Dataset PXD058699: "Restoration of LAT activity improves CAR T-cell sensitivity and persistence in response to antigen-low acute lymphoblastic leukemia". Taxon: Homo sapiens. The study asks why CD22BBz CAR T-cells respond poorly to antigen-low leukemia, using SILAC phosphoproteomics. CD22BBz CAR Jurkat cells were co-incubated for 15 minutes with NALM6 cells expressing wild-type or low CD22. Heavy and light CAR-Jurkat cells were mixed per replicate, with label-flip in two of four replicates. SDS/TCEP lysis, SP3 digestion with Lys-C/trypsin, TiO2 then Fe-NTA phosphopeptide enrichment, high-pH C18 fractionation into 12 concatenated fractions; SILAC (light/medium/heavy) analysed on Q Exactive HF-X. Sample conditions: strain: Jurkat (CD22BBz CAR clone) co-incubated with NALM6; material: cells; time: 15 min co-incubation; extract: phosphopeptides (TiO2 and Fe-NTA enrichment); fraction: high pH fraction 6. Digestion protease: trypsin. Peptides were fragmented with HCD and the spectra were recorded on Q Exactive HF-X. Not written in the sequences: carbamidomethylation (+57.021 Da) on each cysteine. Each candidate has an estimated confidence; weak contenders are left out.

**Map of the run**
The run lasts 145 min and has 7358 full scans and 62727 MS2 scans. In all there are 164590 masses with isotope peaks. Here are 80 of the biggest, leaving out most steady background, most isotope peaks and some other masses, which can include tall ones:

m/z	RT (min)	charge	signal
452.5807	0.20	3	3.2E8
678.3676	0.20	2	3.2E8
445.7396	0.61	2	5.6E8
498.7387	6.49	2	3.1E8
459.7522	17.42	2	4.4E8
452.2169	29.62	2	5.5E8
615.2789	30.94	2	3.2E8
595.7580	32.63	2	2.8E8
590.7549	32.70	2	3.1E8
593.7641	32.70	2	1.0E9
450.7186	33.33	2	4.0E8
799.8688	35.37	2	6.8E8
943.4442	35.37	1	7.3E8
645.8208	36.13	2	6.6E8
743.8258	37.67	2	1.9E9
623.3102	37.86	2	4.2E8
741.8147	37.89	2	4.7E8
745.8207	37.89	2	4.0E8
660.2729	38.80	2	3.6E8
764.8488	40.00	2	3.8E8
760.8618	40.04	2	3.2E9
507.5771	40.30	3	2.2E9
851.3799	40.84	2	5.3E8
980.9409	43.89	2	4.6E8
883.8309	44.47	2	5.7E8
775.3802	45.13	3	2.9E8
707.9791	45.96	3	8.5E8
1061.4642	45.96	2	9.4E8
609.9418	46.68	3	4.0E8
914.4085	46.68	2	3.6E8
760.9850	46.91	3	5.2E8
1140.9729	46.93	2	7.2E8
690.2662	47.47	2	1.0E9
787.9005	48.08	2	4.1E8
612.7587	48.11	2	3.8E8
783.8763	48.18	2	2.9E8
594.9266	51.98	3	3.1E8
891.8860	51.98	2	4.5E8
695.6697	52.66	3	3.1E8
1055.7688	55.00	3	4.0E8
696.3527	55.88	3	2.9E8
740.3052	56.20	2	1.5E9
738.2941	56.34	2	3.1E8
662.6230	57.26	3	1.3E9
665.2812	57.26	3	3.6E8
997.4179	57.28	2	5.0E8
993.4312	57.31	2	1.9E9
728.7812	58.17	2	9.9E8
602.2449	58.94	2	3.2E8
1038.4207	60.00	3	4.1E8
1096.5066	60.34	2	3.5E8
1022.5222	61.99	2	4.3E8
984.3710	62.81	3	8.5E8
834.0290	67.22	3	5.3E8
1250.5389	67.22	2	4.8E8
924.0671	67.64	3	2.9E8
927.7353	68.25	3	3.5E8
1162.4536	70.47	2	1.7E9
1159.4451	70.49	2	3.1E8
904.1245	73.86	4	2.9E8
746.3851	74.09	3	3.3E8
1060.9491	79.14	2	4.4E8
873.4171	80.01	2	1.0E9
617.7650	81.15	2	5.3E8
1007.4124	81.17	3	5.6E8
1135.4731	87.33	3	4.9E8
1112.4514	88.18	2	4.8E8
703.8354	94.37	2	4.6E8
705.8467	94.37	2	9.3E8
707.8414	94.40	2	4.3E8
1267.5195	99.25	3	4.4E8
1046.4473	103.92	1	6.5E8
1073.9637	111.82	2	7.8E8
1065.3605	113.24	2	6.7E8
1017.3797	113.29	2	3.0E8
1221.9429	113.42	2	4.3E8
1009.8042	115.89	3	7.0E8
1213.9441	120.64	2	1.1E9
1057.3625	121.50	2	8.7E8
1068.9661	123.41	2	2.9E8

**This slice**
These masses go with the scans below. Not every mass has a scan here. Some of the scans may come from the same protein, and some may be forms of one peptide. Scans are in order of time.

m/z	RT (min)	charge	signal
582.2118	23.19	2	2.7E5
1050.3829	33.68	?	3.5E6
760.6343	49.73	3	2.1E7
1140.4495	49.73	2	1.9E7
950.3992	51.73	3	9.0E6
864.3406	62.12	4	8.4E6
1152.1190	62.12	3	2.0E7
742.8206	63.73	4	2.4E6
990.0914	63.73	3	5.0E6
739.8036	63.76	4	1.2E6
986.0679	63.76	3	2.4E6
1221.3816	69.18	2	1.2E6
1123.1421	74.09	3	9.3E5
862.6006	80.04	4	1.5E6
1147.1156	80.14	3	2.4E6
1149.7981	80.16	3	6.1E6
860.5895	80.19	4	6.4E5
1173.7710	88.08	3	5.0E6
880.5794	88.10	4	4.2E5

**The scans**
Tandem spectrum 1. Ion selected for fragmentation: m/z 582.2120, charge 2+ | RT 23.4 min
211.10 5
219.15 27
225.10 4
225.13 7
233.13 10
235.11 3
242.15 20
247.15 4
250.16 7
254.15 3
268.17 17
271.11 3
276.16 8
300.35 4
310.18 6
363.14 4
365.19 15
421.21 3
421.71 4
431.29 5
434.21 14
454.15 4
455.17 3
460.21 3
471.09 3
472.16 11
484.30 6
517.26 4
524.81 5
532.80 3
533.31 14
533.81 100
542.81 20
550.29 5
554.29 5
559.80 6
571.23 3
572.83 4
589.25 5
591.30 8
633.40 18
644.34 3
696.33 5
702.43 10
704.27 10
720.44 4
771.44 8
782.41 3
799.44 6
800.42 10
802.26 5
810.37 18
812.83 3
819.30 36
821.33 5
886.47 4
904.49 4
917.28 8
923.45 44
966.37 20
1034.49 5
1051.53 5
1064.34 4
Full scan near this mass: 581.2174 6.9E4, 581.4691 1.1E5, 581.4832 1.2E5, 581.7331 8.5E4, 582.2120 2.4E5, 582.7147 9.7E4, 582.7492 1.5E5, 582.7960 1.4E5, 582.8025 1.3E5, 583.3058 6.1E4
Peptide: VFDDES[+79.9663]DEK (very strong, 99%)
Peak annotations: a2+ = 219.15, b2+ = 247.15, y2+ = 276.16, y4-H3PO4+ = 460.21, y5-H3PO4+ = 589.25, y6-H3PO4+ = 704.27, y6+ = 802.26, y7-H3PO4+ = 819.30, y7+ = 917.28, y8-H3PO4+ = 966.37, y8+ = 1064.34

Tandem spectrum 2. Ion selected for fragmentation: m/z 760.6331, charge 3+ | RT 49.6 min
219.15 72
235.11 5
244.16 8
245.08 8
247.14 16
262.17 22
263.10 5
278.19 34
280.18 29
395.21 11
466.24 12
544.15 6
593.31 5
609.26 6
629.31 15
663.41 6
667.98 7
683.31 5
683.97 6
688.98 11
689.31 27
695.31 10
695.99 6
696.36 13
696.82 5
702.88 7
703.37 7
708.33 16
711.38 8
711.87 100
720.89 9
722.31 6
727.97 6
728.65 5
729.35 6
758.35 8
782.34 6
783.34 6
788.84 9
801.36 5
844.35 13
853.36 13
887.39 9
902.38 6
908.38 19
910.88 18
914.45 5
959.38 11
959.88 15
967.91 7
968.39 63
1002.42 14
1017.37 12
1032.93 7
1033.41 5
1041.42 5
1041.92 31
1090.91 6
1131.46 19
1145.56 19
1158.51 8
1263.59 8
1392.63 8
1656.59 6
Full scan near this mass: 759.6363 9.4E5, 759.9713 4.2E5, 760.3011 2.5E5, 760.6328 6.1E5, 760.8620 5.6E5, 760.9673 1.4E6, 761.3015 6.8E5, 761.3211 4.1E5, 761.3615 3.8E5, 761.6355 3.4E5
Peptide: VFDDES[+79.9663]DEK[+4.0251]EDEEYADEK[+4.0251] (very strong, 99%)
Peak annotations: a2+ = 219.15, internal YA = 235.11, internal DE = 245.08, b2+ = 247.14, y2-H2O+ = 262.17, internal FD = 263.10, y2+ = 280.18, y3+ = 395.21, y4+ = 466.24, y5+ = 629.31, y11++ = 696.82, precursor-H3PO4+++ = 727.97, y6+ = 758.35, y13-H3PO4++ = 788.84, y14-H3PO4++ = 853.36, y7+ = 887.39, y15-H3PO4++ = 910.88, y16-H3PO4++ = 968.39, y8+ = 1002.42, y16++ = 1017.37, y17-H3PO4++ = 1041.92, y17++ = 1090.91, y9+ = 1131.46, y10+ = 1263.59, y11+ = 1392.63

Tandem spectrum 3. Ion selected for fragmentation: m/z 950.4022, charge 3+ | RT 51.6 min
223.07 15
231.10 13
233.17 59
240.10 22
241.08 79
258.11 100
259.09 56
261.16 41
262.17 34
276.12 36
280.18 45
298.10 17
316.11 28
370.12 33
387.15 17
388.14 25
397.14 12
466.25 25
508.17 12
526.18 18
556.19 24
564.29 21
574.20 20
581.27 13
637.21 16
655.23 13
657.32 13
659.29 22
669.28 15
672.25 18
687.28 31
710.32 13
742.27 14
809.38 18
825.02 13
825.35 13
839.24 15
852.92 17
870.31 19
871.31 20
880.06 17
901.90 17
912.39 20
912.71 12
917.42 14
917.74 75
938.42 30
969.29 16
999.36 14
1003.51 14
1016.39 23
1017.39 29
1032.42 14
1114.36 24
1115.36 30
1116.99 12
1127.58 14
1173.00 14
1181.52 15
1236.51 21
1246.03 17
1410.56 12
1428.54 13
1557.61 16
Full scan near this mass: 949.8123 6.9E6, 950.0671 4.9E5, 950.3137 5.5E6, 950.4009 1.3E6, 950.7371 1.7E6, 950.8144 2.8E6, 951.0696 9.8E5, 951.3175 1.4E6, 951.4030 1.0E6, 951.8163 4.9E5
Peptide: LFEES[+79.9663]DDK[+4.0251]EDEDADGK[+4.0251]EVEDADEK[+4.0251] (strong, 90%)
Peak annotations: a2+ = 233.17, b2+ = 261.16, y2-H2O+ = 262.17, y2+ = 280.18, internal EDA-H2O = 298.10, internal EDA = 316.11, y4+ = 466.25, y10++ = 564.29, y5+ = 581.27, y12++ = 657.32, y6+ = 710.32, y7+ = 809.38, y23+++ = 912.71, precursor-H3PO4+++ = 917.74, y8+ = 938.42, y20-H3PO4++ = 1116.99, y10+ = 1127.58, y21-H3PO4++ = 1181.52, b22-H3PO4++ = 1236.51, y22-H3PO4++ = 1246.03

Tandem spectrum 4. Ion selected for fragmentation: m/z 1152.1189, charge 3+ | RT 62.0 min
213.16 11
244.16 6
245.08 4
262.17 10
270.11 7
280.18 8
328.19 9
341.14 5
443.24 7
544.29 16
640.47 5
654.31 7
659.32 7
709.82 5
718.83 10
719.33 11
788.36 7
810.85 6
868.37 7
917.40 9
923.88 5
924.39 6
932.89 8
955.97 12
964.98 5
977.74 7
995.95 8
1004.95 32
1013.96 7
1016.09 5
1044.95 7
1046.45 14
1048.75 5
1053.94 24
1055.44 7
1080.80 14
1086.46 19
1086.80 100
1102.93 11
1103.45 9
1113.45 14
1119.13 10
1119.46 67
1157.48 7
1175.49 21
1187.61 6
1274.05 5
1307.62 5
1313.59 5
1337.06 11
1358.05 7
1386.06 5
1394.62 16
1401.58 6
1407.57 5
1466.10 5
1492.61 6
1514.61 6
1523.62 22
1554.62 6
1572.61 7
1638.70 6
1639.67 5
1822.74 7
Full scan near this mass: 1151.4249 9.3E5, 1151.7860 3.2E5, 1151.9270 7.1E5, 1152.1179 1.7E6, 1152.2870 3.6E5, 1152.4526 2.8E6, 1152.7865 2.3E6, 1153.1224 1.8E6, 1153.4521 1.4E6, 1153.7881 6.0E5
Peptide: VLDEEGS[+79.9663]ER[+6.0201]EFDEDS[+79.9663]DEK[+4.0251]EEEEDTYEK[+4.0251] (very strong, 99%)
Peak annotations: b2+ = 213.16, y2-H2O+ = 262.17, y2+ = 280.18, b3+ = 328.19, y3+ = 443.24, y4+ = 544.29, y10++ = 654.31, y5+ = 659.32, y11-H2O++ = 709.82, y11++ = 718.83, y11++ isotope = 719.33, y6+ = 788.36, y13-H3PO4++ = 810.85, y14-H3PO4++ = 868.37, y7+ = 917.40, y15-H3PO4++ = 932.89, y8+ = 1046.45, precursor-H3PO4+++ = 1119.46, y9-H2O+ = 1157.48, y9+ = 1175.49, y20-H3PO4++ = 1274.05, y10+ = 1307.62, y22-H3PO4++ = 1386.06, b12-H3PO4+ = 1394.62, b12+ = 1492.61, y25-H3PO4++ = 1572.61, b14-H3PO4+ = 1638.70

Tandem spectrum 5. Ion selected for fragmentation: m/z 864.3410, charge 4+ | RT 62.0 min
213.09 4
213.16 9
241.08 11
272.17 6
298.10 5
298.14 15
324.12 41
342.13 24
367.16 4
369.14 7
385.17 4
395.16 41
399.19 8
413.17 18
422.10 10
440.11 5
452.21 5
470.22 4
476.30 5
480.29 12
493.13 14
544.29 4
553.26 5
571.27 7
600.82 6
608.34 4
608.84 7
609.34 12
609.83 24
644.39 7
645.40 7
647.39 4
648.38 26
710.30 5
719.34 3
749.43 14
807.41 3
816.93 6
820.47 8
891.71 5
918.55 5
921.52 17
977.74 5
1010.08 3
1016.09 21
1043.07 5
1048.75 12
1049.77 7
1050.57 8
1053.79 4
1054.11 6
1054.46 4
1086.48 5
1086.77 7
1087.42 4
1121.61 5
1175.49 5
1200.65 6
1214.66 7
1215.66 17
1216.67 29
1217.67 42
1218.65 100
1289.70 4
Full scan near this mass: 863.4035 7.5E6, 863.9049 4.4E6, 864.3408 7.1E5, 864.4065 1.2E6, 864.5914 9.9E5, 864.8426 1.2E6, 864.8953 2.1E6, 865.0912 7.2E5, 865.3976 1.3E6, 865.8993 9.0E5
Peptide: no peptide assigned

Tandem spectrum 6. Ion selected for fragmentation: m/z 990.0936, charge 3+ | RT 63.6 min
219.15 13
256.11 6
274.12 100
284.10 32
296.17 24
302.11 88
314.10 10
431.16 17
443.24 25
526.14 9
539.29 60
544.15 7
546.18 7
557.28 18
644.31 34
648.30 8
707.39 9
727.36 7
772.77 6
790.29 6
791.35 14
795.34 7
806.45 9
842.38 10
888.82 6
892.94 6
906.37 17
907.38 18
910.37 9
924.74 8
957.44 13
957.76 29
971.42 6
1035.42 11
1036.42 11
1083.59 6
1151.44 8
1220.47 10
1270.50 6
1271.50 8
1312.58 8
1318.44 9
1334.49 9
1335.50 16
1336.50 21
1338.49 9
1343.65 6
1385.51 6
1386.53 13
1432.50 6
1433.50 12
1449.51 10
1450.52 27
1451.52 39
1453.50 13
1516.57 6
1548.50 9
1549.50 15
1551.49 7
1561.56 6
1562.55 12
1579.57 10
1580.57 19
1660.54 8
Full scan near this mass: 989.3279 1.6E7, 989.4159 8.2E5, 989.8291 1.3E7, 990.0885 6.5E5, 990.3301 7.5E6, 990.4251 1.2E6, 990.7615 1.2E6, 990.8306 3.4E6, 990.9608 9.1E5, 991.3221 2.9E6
Peptide: VFDDES[+79.9663]DEK[+4.0251]EDEEYADEK[+4.0251]GLEAADK[+4.0251] (weak, 55%); else VFDDESDEK[+4.0251]EDEEY[+79.9663]ADEK[+4.0251]GLEAADK[+4.0251] (very weak, 5%)
Peak annotations, assuming the first: a2+ = 219.15, y7+ = 707.39, b7-H3PO4+ = 790.29, precursor-H3PO4+++ = 957.44, y10+ = 1083.59, b19-NH3++ = 1151.44, y23-H3PO4++ = 1312.58

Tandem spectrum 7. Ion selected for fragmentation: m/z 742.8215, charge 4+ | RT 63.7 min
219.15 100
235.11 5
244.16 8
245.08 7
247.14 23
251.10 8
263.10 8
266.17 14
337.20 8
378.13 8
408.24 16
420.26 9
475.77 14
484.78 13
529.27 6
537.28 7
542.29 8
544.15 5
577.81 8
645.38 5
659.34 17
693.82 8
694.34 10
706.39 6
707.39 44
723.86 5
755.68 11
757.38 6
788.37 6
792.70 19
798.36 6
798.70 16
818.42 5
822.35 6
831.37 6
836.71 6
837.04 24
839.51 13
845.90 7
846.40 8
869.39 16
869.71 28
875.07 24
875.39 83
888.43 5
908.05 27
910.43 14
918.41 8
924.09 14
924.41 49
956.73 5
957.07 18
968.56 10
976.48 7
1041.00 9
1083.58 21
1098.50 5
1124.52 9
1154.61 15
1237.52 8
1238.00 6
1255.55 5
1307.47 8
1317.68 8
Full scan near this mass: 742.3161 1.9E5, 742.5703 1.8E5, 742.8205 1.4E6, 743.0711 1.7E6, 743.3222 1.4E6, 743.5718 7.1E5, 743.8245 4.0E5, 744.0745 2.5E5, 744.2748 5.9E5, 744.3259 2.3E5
Compared with scan 2, this peptide measures about 688.38 Da heavier. The peaks in common include scan 2's b2+. Moved by the same mass, divided by the ion's charge: scan 2's y2+ to 968.56 (y9+ here), y3+ to 1083.58 (y10+ here), y4+ to 1154.61 (y11+ here), y5+ to 1317.68 (y12+ here), y11++ to 1041.00 (y18++ here).
Peptide: VFDDES[+79.9663]DEK[+4.0251]EDEEYADEK[+4.0251]GLEAADK[+4.0251] (very strong, 99%)
Peak annotations: a2+ = 219.15, internal YA = 235.11, internal DE = 245.08, b2+ = 247.14, internal FD = 263.10, y2+ = 266.17, y3+ = 337.20, internal FDD = 378.13, y4+ = 408.24, y8++ = 420.26, y9-H2O++ = 475.77, y9++ = 484.78, y5+ = 537.28, y10++ = 542.29, y11++ = 577.81, y12++ = 659.34, y18+++ = 694.34, y7+ = 707.39, y13++ = 723.86, y21+++ = 831.37, y8+ = 839.51, y15++ = 845.90, y15++ isotope = 846.40, y22+++ = 869.71, y23+++ = 908.05, y16++ = 910.43, y24+++ = 957.07, y9+ = 968.56, y17++ = 976.48, y18++ = 1041.00, y10+ = 1083.58, y19++ = 1098.50, y11+ = 1154.61, y21-H2O++ = 1237.52, y12+ = 1317.68

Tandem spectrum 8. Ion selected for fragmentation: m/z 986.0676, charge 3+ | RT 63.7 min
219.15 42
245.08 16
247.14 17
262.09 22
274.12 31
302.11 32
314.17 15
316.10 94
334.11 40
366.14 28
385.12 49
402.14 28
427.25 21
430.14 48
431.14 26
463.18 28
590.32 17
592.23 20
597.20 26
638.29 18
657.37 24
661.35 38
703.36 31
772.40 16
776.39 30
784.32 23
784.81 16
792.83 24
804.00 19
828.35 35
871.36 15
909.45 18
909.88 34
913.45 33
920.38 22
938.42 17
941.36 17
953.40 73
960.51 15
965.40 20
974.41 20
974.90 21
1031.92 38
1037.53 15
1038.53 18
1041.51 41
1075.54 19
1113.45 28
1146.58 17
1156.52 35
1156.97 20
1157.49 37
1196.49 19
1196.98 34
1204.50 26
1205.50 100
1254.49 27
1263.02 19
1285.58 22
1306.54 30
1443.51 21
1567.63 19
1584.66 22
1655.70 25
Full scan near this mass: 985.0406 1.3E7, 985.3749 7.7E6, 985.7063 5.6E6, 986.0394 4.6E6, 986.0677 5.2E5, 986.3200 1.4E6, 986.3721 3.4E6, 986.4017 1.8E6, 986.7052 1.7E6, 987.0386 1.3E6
Peptide: VFDDES[+79.9663]DEKEDEEYADEKGLEAADK (weak, 45%); else VFDDESDEKEDEEY[+79.9663]ADEKGLEAADK (very weak, 10%)
Peak annotations, assuming the first: a2+ = 219.15, b2+ = 247.14, y7+ = 703.36, b15++ = 941.36, precursor-H3PO4+++ = 953.40, y9+ = 960.51, y10+ = 1075.54, y11+ = 1146.58, y23-H3PO4++ = 1306.54

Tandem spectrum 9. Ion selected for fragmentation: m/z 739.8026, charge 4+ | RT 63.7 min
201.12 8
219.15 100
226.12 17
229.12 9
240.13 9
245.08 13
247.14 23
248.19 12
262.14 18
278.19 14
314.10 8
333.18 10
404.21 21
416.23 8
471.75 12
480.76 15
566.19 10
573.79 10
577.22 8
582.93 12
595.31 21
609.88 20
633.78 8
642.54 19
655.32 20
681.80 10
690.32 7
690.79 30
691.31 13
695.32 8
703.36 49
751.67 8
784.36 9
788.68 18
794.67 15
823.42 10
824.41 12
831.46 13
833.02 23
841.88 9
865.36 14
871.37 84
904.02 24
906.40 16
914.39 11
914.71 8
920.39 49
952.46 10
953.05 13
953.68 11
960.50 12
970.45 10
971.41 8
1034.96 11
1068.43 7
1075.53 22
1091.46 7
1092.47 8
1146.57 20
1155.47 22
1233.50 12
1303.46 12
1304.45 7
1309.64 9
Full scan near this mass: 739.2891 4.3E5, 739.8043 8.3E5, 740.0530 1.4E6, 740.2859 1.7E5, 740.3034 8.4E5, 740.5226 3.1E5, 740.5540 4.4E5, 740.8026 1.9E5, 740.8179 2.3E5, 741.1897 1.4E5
Compared with scan 7, the neutral mass is about 12.08 Da lighter. The peaks in common include scan 7's b2+. Moved by the same mass, divided by the ion's charge: scan 7's y17++ to 970.45, y18++ to 1034.96, y18+++ to 690.32, y19++ to 1092.47, y23+++ to 904.02.
Peptide: VFDDES[+79.9663]DEKEDEEYADEKGLEAADK (very strong, 99%)
Peak annotations: a2+ = 219.15, internal DE = 245.08, b2+ = 247.14, y2+ = 262.14, y3+ = 333.18, y4+ = 404.21, y8++ = 416.23, y9-H2O++ = 471.75, y9++ = 480.76, y11++ = 573.79, y12++ = 655.32, y18+++ = 690.32, y7+ = 703.36, y14++ = 784.36, y8+ = 831.46, y15++ = 841.88, y23+++ = 904.02, y16++ = 906.40, y24+++ = 953.05, y9+ = 960.50, y17++ = 970.45, y18++ = 1034.96, y10+ = 1075.53, y19++ = 1092.47, y11+ = 1146.57, y12+ = 1309.64

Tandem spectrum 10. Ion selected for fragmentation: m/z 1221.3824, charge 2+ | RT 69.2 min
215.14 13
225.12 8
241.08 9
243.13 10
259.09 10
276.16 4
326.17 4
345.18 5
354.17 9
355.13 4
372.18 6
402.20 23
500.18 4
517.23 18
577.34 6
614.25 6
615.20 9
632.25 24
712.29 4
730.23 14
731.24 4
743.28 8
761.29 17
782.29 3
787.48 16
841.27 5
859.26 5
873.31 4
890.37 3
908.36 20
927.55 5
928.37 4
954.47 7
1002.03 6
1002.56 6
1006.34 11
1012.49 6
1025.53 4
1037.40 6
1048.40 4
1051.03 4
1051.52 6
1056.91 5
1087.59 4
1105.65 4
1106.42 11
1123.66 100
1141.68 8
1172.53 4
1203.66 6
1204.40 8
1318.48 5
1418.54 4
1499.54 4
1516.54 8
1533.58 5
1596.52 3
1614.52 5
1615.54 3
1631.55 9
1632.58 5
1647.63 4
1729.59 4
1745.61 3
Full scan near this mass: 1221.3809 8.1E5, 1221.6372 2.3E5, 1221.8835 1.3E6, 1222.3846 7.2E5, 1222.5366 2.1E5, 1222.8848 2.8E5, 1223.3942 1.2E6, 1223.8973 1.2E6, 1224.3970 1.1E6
Peptide: ELEENDS[+79.9663]ENS[+79.9663]EFEDDGS[+79.9663]EK (strong, 90%)
Peak annotations: a2+ = 215.14, b2-H2O+ = 225.12, internal EE-H2O = 241.08, b2+ = 243.13, internal EE = 259.09, y2+ = 276.16, y3-H3PO4+ = 345.18, b3-H2O+ = 354.17, b3+ = 372.18, y4-H3PO4+ = 402.20, y4+ = 500.18, y5-H3PO4+ = 517.23, y5+ = 615.20, y6-H3PO4+ = 632.25, b6-H2O+ = 712.29, y6+ = 730.23, y7-H3PO4+ = 761.29, y7-H2O+ = 841.27, y7+ = 859.26, y8-H3PO4+ = 908.36, b8-H3PO4+ = 928.37, y8+ = 1006.34, y9-H3PO4+ = 1037.40, y10-H3PO4+ = 1204.40, b13-H3PO4+ = 1614.52, b14-H3PO4+ = 1729.59

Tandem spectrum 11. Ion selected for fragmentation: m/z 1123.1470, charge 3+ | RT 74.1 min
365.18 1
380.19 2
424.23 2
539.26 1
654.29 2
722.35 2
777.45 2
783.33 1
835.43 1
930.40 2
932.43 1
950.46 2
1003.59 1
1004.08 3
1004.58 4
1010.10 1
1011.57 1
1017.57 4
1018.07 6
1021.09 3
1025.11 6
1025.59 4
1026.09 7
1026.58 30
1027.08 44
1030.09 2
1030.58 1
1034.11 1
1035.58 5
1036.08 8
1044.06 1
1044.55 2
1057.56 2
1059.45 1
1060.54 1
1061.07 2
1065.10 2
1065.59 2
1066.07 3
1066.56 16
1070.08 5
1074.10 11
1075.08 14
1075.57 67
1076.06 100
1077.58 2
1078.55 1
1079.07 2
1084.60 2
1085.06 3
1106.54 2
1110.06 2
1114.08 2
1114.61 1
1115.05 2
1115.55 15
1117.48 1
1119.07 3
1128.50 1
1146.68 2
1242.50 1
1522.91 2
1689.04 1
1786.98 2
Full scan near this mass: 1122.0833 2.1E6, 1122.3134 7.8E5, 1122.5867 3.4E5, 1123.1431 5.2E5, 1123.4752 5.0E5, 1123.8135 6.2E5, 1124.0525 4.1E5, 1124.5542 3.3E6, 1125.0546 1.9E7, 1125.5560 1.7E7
Peptide: ELHENVLDK[+4.0251]ELEENDSENS[+79.9663]EFEDDGSEK[+4.0251] (moderate, 70%); else ELHENVLDK[+4.0251]ELEENDS[+79.9663]ENSEFEDDGSEK[+4.0251] (very weak, 15%)
Peak annotations, assuming the first: b3+ = 380.19, y4+ = 424.23, y5+ = 539.26, y6+ = 654.29, b6+ = 722.35, y7+ = 783.33, b7+ = 835.43, y8+ = 930.40, b8-H2O+ = 932.43, b8+ = 950.46, y9+ = 1059.45, precursor-NH3+++ = 1117.48, y11-H3PO4+ = 1242.50

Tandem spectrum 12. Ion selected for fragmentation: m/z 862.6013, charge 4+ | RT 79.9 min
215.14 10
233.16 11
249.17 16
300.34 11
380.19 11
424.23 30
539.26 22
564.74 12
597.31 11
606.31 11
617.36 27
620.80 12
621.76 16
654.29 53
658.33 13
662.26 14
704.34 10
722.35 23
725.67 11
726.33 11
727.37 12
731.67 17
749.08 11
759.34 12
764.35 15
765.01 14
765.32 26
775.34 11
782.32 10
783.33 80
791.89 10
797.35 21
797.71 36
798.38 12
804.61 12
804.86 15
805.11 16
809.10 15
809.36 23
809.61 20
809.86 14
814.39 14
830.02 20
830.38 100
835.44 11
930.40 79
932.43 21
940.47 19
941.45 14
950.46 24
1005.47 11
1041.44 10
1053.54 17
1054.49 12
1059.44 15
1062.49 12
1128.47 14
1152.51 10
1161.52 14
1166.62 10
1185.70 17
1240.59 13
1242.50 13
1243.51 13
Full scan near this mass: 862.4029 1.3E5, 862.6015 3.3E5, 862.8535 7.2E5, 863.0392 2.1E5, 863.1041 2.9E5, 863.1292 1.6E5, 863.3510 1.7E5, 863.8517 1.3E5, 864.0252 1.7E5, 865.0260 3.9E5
Peptide: ELHENVLDK[+4.0251]ELEENDS[+79.9663]ENS[+79.9663]EFEDDGSEK[+4.0251] (very strong, 99%)
Peak annotations: a2+ = 215.14, b3+ = 380.19, y4+ = 424.23, y5+ = 539.26, y10-H3PO4++ = 564.74, b10-H2O++ = 597.31, b10++ = 606.31, y11-H3PO4++ = 621.76, y6+ = 654.29, b6-H2O+ = 704.34, b6+ = 722.35, b12++ = 727.37, y7-H2O+ = 765.32, y7+ = 783.33, b13++ = 791.89, b7+ = 835.44, y8+ = 930.40, b8+ = 950.46, b17-H3PO4++ = 1005.47, y9-H2O+ = 1041.44, y9+ = 1059.44, b18-H3PO4++ = 1062.49, y10-H3PO4+ = 1128.47, y11-H3PO4+ = 1242.50, y11-H3PO4+ isotope = 1243.51

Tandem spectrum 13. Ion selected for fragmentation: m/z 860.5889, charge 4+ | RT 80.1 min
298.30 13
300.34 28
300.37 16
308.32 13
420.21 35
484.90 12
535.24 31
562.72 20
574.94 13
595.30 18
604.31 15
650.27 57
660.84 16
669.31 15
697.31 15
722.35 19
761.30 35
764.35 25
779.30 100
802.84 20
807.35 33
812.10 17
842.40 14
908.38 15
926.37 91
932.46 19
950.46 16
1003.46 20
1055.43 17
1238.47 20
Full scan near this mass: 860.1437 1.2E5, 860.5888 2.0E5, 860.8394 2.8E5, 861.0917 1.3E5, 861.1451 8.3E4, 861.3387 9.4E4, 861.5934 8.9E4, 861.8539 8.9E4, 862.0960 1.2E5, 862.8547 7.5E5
Peptide: ELHENVLDKELEENDS[+79.9663]ENS[+79.9663]EFEDDGSEK (strong, 90%)
Peak annotations: y4+ = 420.21, y5+ = 535.24, y10-H3PO4++ = 562.72, b10-H2O++ = 595.30, b10++ = 604.31, y6+ = 650.27, b11++ = 660.84, b6+ = 722.35, y7-H2O+ = 761.30, y7+ = 779.30, y8-H2O+ = 908.38, y8+ = 926.37, b8-H2O+ = 932.46, b8+ = 950.46, b17-H3PO4++ = 1003.46, y9+ = 1055.43, y11-H3PO4+ = 1238.47

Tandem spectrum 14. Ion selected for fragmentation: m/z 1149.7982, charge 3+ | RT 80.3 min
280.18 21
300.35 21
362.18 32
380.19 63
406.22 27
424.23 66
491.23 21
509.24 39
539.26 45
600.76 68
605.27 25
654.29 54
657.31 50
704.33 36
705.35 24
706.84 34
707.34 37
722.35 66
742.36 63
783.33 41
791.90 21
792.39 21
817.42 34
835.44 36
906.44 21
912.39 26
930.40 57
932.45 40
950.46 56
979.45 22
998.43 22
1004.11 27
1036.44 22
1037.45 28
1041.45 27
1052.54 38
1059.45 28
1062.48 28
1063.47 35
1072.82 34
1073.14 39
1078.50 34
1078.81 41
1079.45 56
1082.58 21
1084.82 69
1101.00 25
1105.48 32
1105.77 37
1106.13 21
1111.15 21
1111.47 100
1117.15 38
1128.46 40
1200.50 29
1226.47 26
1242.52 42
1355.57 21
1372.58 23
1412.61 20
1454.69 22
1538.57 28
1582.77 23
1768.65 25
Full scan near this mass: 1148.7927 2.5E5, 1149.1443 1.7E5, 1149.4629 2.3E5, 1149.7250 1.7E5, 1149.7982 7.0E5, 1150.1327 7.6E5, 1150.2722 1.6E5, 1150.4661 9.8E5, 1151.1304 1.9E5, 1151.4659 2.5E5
Same neutral mass as scan 12, at another charge and at about the same time. Recurring here: scan 12's b8+, b13++, y4+, y5+, y6+, y7+, y8+ and y9+.
Peptide: ELHENVLDK[+4.0251]ELEENDS[+79.9663]ENS[+79.9663]EFEDDGSEK[+4.0251] (very strong, 99%)
Peak annotations: y2+ = 280.18, b3-H2O+ = 362.18, b3+ = 380.19, y4-H2O+ = 406.22, y4+ = 424.23, b4-H2O+ = 491.23, b4+ = 509.24, y5+ = 539.26, b5-H2O+ = 605.27, y6+ = 654.29, b6-H2O+ = 704.33, b6+ = 722.35, y7+ = 783.33, b13++ = 791.90, b7-H2O+ = 817.42, b7+ = 835.44, b15++ = 906.44, y8-H2O+ = 912.39, y8+ = 930.40, b8-H2O+ = 932.45, b8+ = 950.46, y9+ = 1059.45, b18-H3PO4++ = 1062.48, b9+ = 1082.58, b18++ = 1111.47, precursor-H3PO4+++ = 1117.15, y10-H3PO4+ = 1128.46, y11-H3PO4+ = 1242.52

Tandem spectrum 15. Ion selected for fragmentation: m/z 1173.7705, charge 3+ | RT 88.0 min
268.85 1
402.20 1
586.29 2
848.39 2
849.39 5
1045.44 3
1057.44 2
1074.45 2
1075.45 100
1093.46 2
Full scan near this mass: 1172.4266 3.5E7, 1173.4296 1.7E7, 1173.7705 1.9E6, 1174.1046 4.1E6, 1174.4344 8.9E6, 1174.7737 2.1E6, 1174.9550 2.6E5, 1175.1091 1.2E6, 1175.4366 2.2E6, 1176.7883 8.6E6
Peptide: ELHENVLDKELEENDS[+79.9663]ENS[+79.9663]EFEDDGS[+79.9663]EK (weak, 40%)
Peak annotations: y4-H3PO4+ = 402.20

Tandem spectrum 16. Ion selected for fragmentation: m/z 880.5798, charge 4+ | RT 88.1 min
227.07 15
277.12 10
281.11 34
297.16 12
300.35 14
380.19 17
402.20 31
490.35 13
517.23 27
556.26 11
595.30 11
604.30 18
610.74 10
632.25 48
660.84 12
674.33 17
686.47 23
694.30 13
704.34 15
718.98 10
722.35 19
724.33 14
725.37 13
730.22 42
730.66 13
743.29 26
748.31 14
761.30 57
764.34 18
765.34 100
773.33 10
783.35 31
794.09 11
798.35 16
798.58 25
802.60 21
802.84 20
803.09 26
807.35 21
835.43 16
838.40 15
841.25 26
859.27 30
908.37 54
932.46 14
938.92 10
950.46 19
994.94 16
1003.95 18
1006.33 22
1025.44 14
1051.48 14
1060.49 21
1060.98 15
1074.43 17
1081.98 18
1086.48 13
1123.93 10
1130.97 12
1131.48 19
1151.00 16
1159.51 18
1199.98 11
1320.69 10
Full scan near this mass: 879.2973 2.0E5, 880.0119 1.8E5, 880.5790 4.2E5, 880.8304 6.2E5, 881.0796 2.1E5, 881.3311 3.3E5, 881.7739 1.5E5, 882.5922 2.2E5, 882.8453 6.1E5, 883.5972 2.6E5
Against scan 13, the neutral mass is about 79.96 Da heavier. The peaks in common include that scan's b6+, b8+, b10++ and b11++. Shifted by that mass: that scan's y6+ to 730.22, y7+ to 859.27, y8+ to 1006.33.
Peptide: ELHENVLDKELEENDS[+79.9663]ENS[+79.9663]EFEDDGS[+79.9663]EK (strong, 90%)
Peak annotations: internal EF = 277.12, b3+ = 380.19, y4-H3PO4+ = 402.20, y5-H3PO4+ = 517.23, b10-H2O++ = 595.30, b10++ = 604.30, y6-H3PO4+ = 632.25, b11++ = 660.84, b6-H2O+ = 704.34, b6+ = 722.35, b12++ = 725.37, y6+ = 730.22, y7-H3PO4+ = 761.30, b7+ = 835.43, b14-NH3++ = 838.40, y7-H2O+ = 841.25, y7+ = 859.27, y8-H3PO4+ = 908.37, b8-H2O+ = 932.46, b16-H3PO4++ = 938.92, b8+ = 950.46, y8+ = 1006.33, b18-H3PO4++ = 1060.49, b11+ = 1320.69

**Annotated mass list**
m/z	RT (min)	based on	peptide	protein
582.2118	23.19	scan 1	VFDDES[+79.9663]DEK	HTATSF1
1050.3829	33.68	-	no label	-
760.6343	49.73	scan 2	VFDDES[+79.9663]DEK[+4.0251]EDEEYADEK[+4.0251]	HTATSF1
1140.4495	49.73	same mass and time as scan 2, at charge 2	VFDDES[+79.9663]DEK[+4.0251]EDEEYADEK[+4.0251]	HTATSF1
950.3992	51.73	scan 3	LFEES[+79.9663]DDK[+4.0251]EDEDADGK[+4.0251]EVEDADEK[+4.0251]	HTATSF1
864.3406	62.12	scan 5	no label	-
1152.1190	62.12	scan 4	VLDEEGS[+79.9663]ER[+6.0201]EFDEDS[+79.9663]DEK[+4.0251]EEEEDTYEK[+4.0251]	HTATSF1
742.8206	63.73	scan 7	VFDDES[+79.9663]DEK[+4.0251]EDEEYADEK[+4.0251]GLEAADK[+4.0251]	HTATSF1
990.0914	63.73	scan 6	VFDDES[+79.9663]DEK[+4.0251]EDEEYADEK[+4.0251]GLEAADK[+4.0251] (uncertain)	HTATSF1, if the peptide is right
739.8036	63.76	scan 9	VFDDES[+79.9663]DEKEDEEYADEKGLEAADK	HTATSF1
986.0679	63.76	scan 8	VFDDES[+79.9663]DEKEDEEYADEKGLEAADK (only a guess)	HTATSF1, if the peptide is right
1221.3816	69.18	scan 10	ELEENDS[+79.9663]ENS[+79.9663]EFEDDGS[+79.9663]EK	HTATSF1
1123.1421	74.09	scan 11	ELHENVLDK[+4.0251]ELEENDSENS[+79.9663]EFEDDGSEK[+4.0251] (site uncertain)	HTATSF1
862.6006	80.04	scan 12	ELHENVLDK[+4.0251]ELEENDS[+79.9663]ENS[+79.9663]EFEDDGSEK[+4.0251]	HTATSF1
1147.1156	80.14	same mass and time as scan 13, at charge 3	ELHENVLDKELEENDS[+79.9663]ENS[+79.9663]EFEDDGSEK	HTATSF1
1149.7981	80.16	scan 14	ELHENVLDK[+4.0251]ELEENDS[+79.9663]ENS[+79.9663]EFEDDGSEK[+4.0251]	HTATSF1
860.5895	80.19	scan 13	ELHENVLDKELEENDS[+79.9663]ENS[+79.9663]EFEDDGSEK	HTATSF1
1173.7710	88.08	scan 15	ELHENVLDKELEENDS[+79.9663]ENS[+79.9663]EFEDDGS[+79.9663]EK (only a guess)	HTATSF1, if the peptide is right
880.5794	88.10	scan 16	ELHENVLDKELEENDS[+79.9663]ENS[+79.9663]EFEDDGS[+79.9663]EK	HTATSF1

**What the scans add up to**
- Scans 1, 2, 3, 4, 7, 9, 10, 11, 12, 13, 14 and 16: 7 peptides of 17S U2 SnRNP complex component HTATSF1 (HTATSF1, O43719). These scans cover residues 582-661 and 672-695 of its 755 residues. Scans 6, 8 and 15 may belong here too.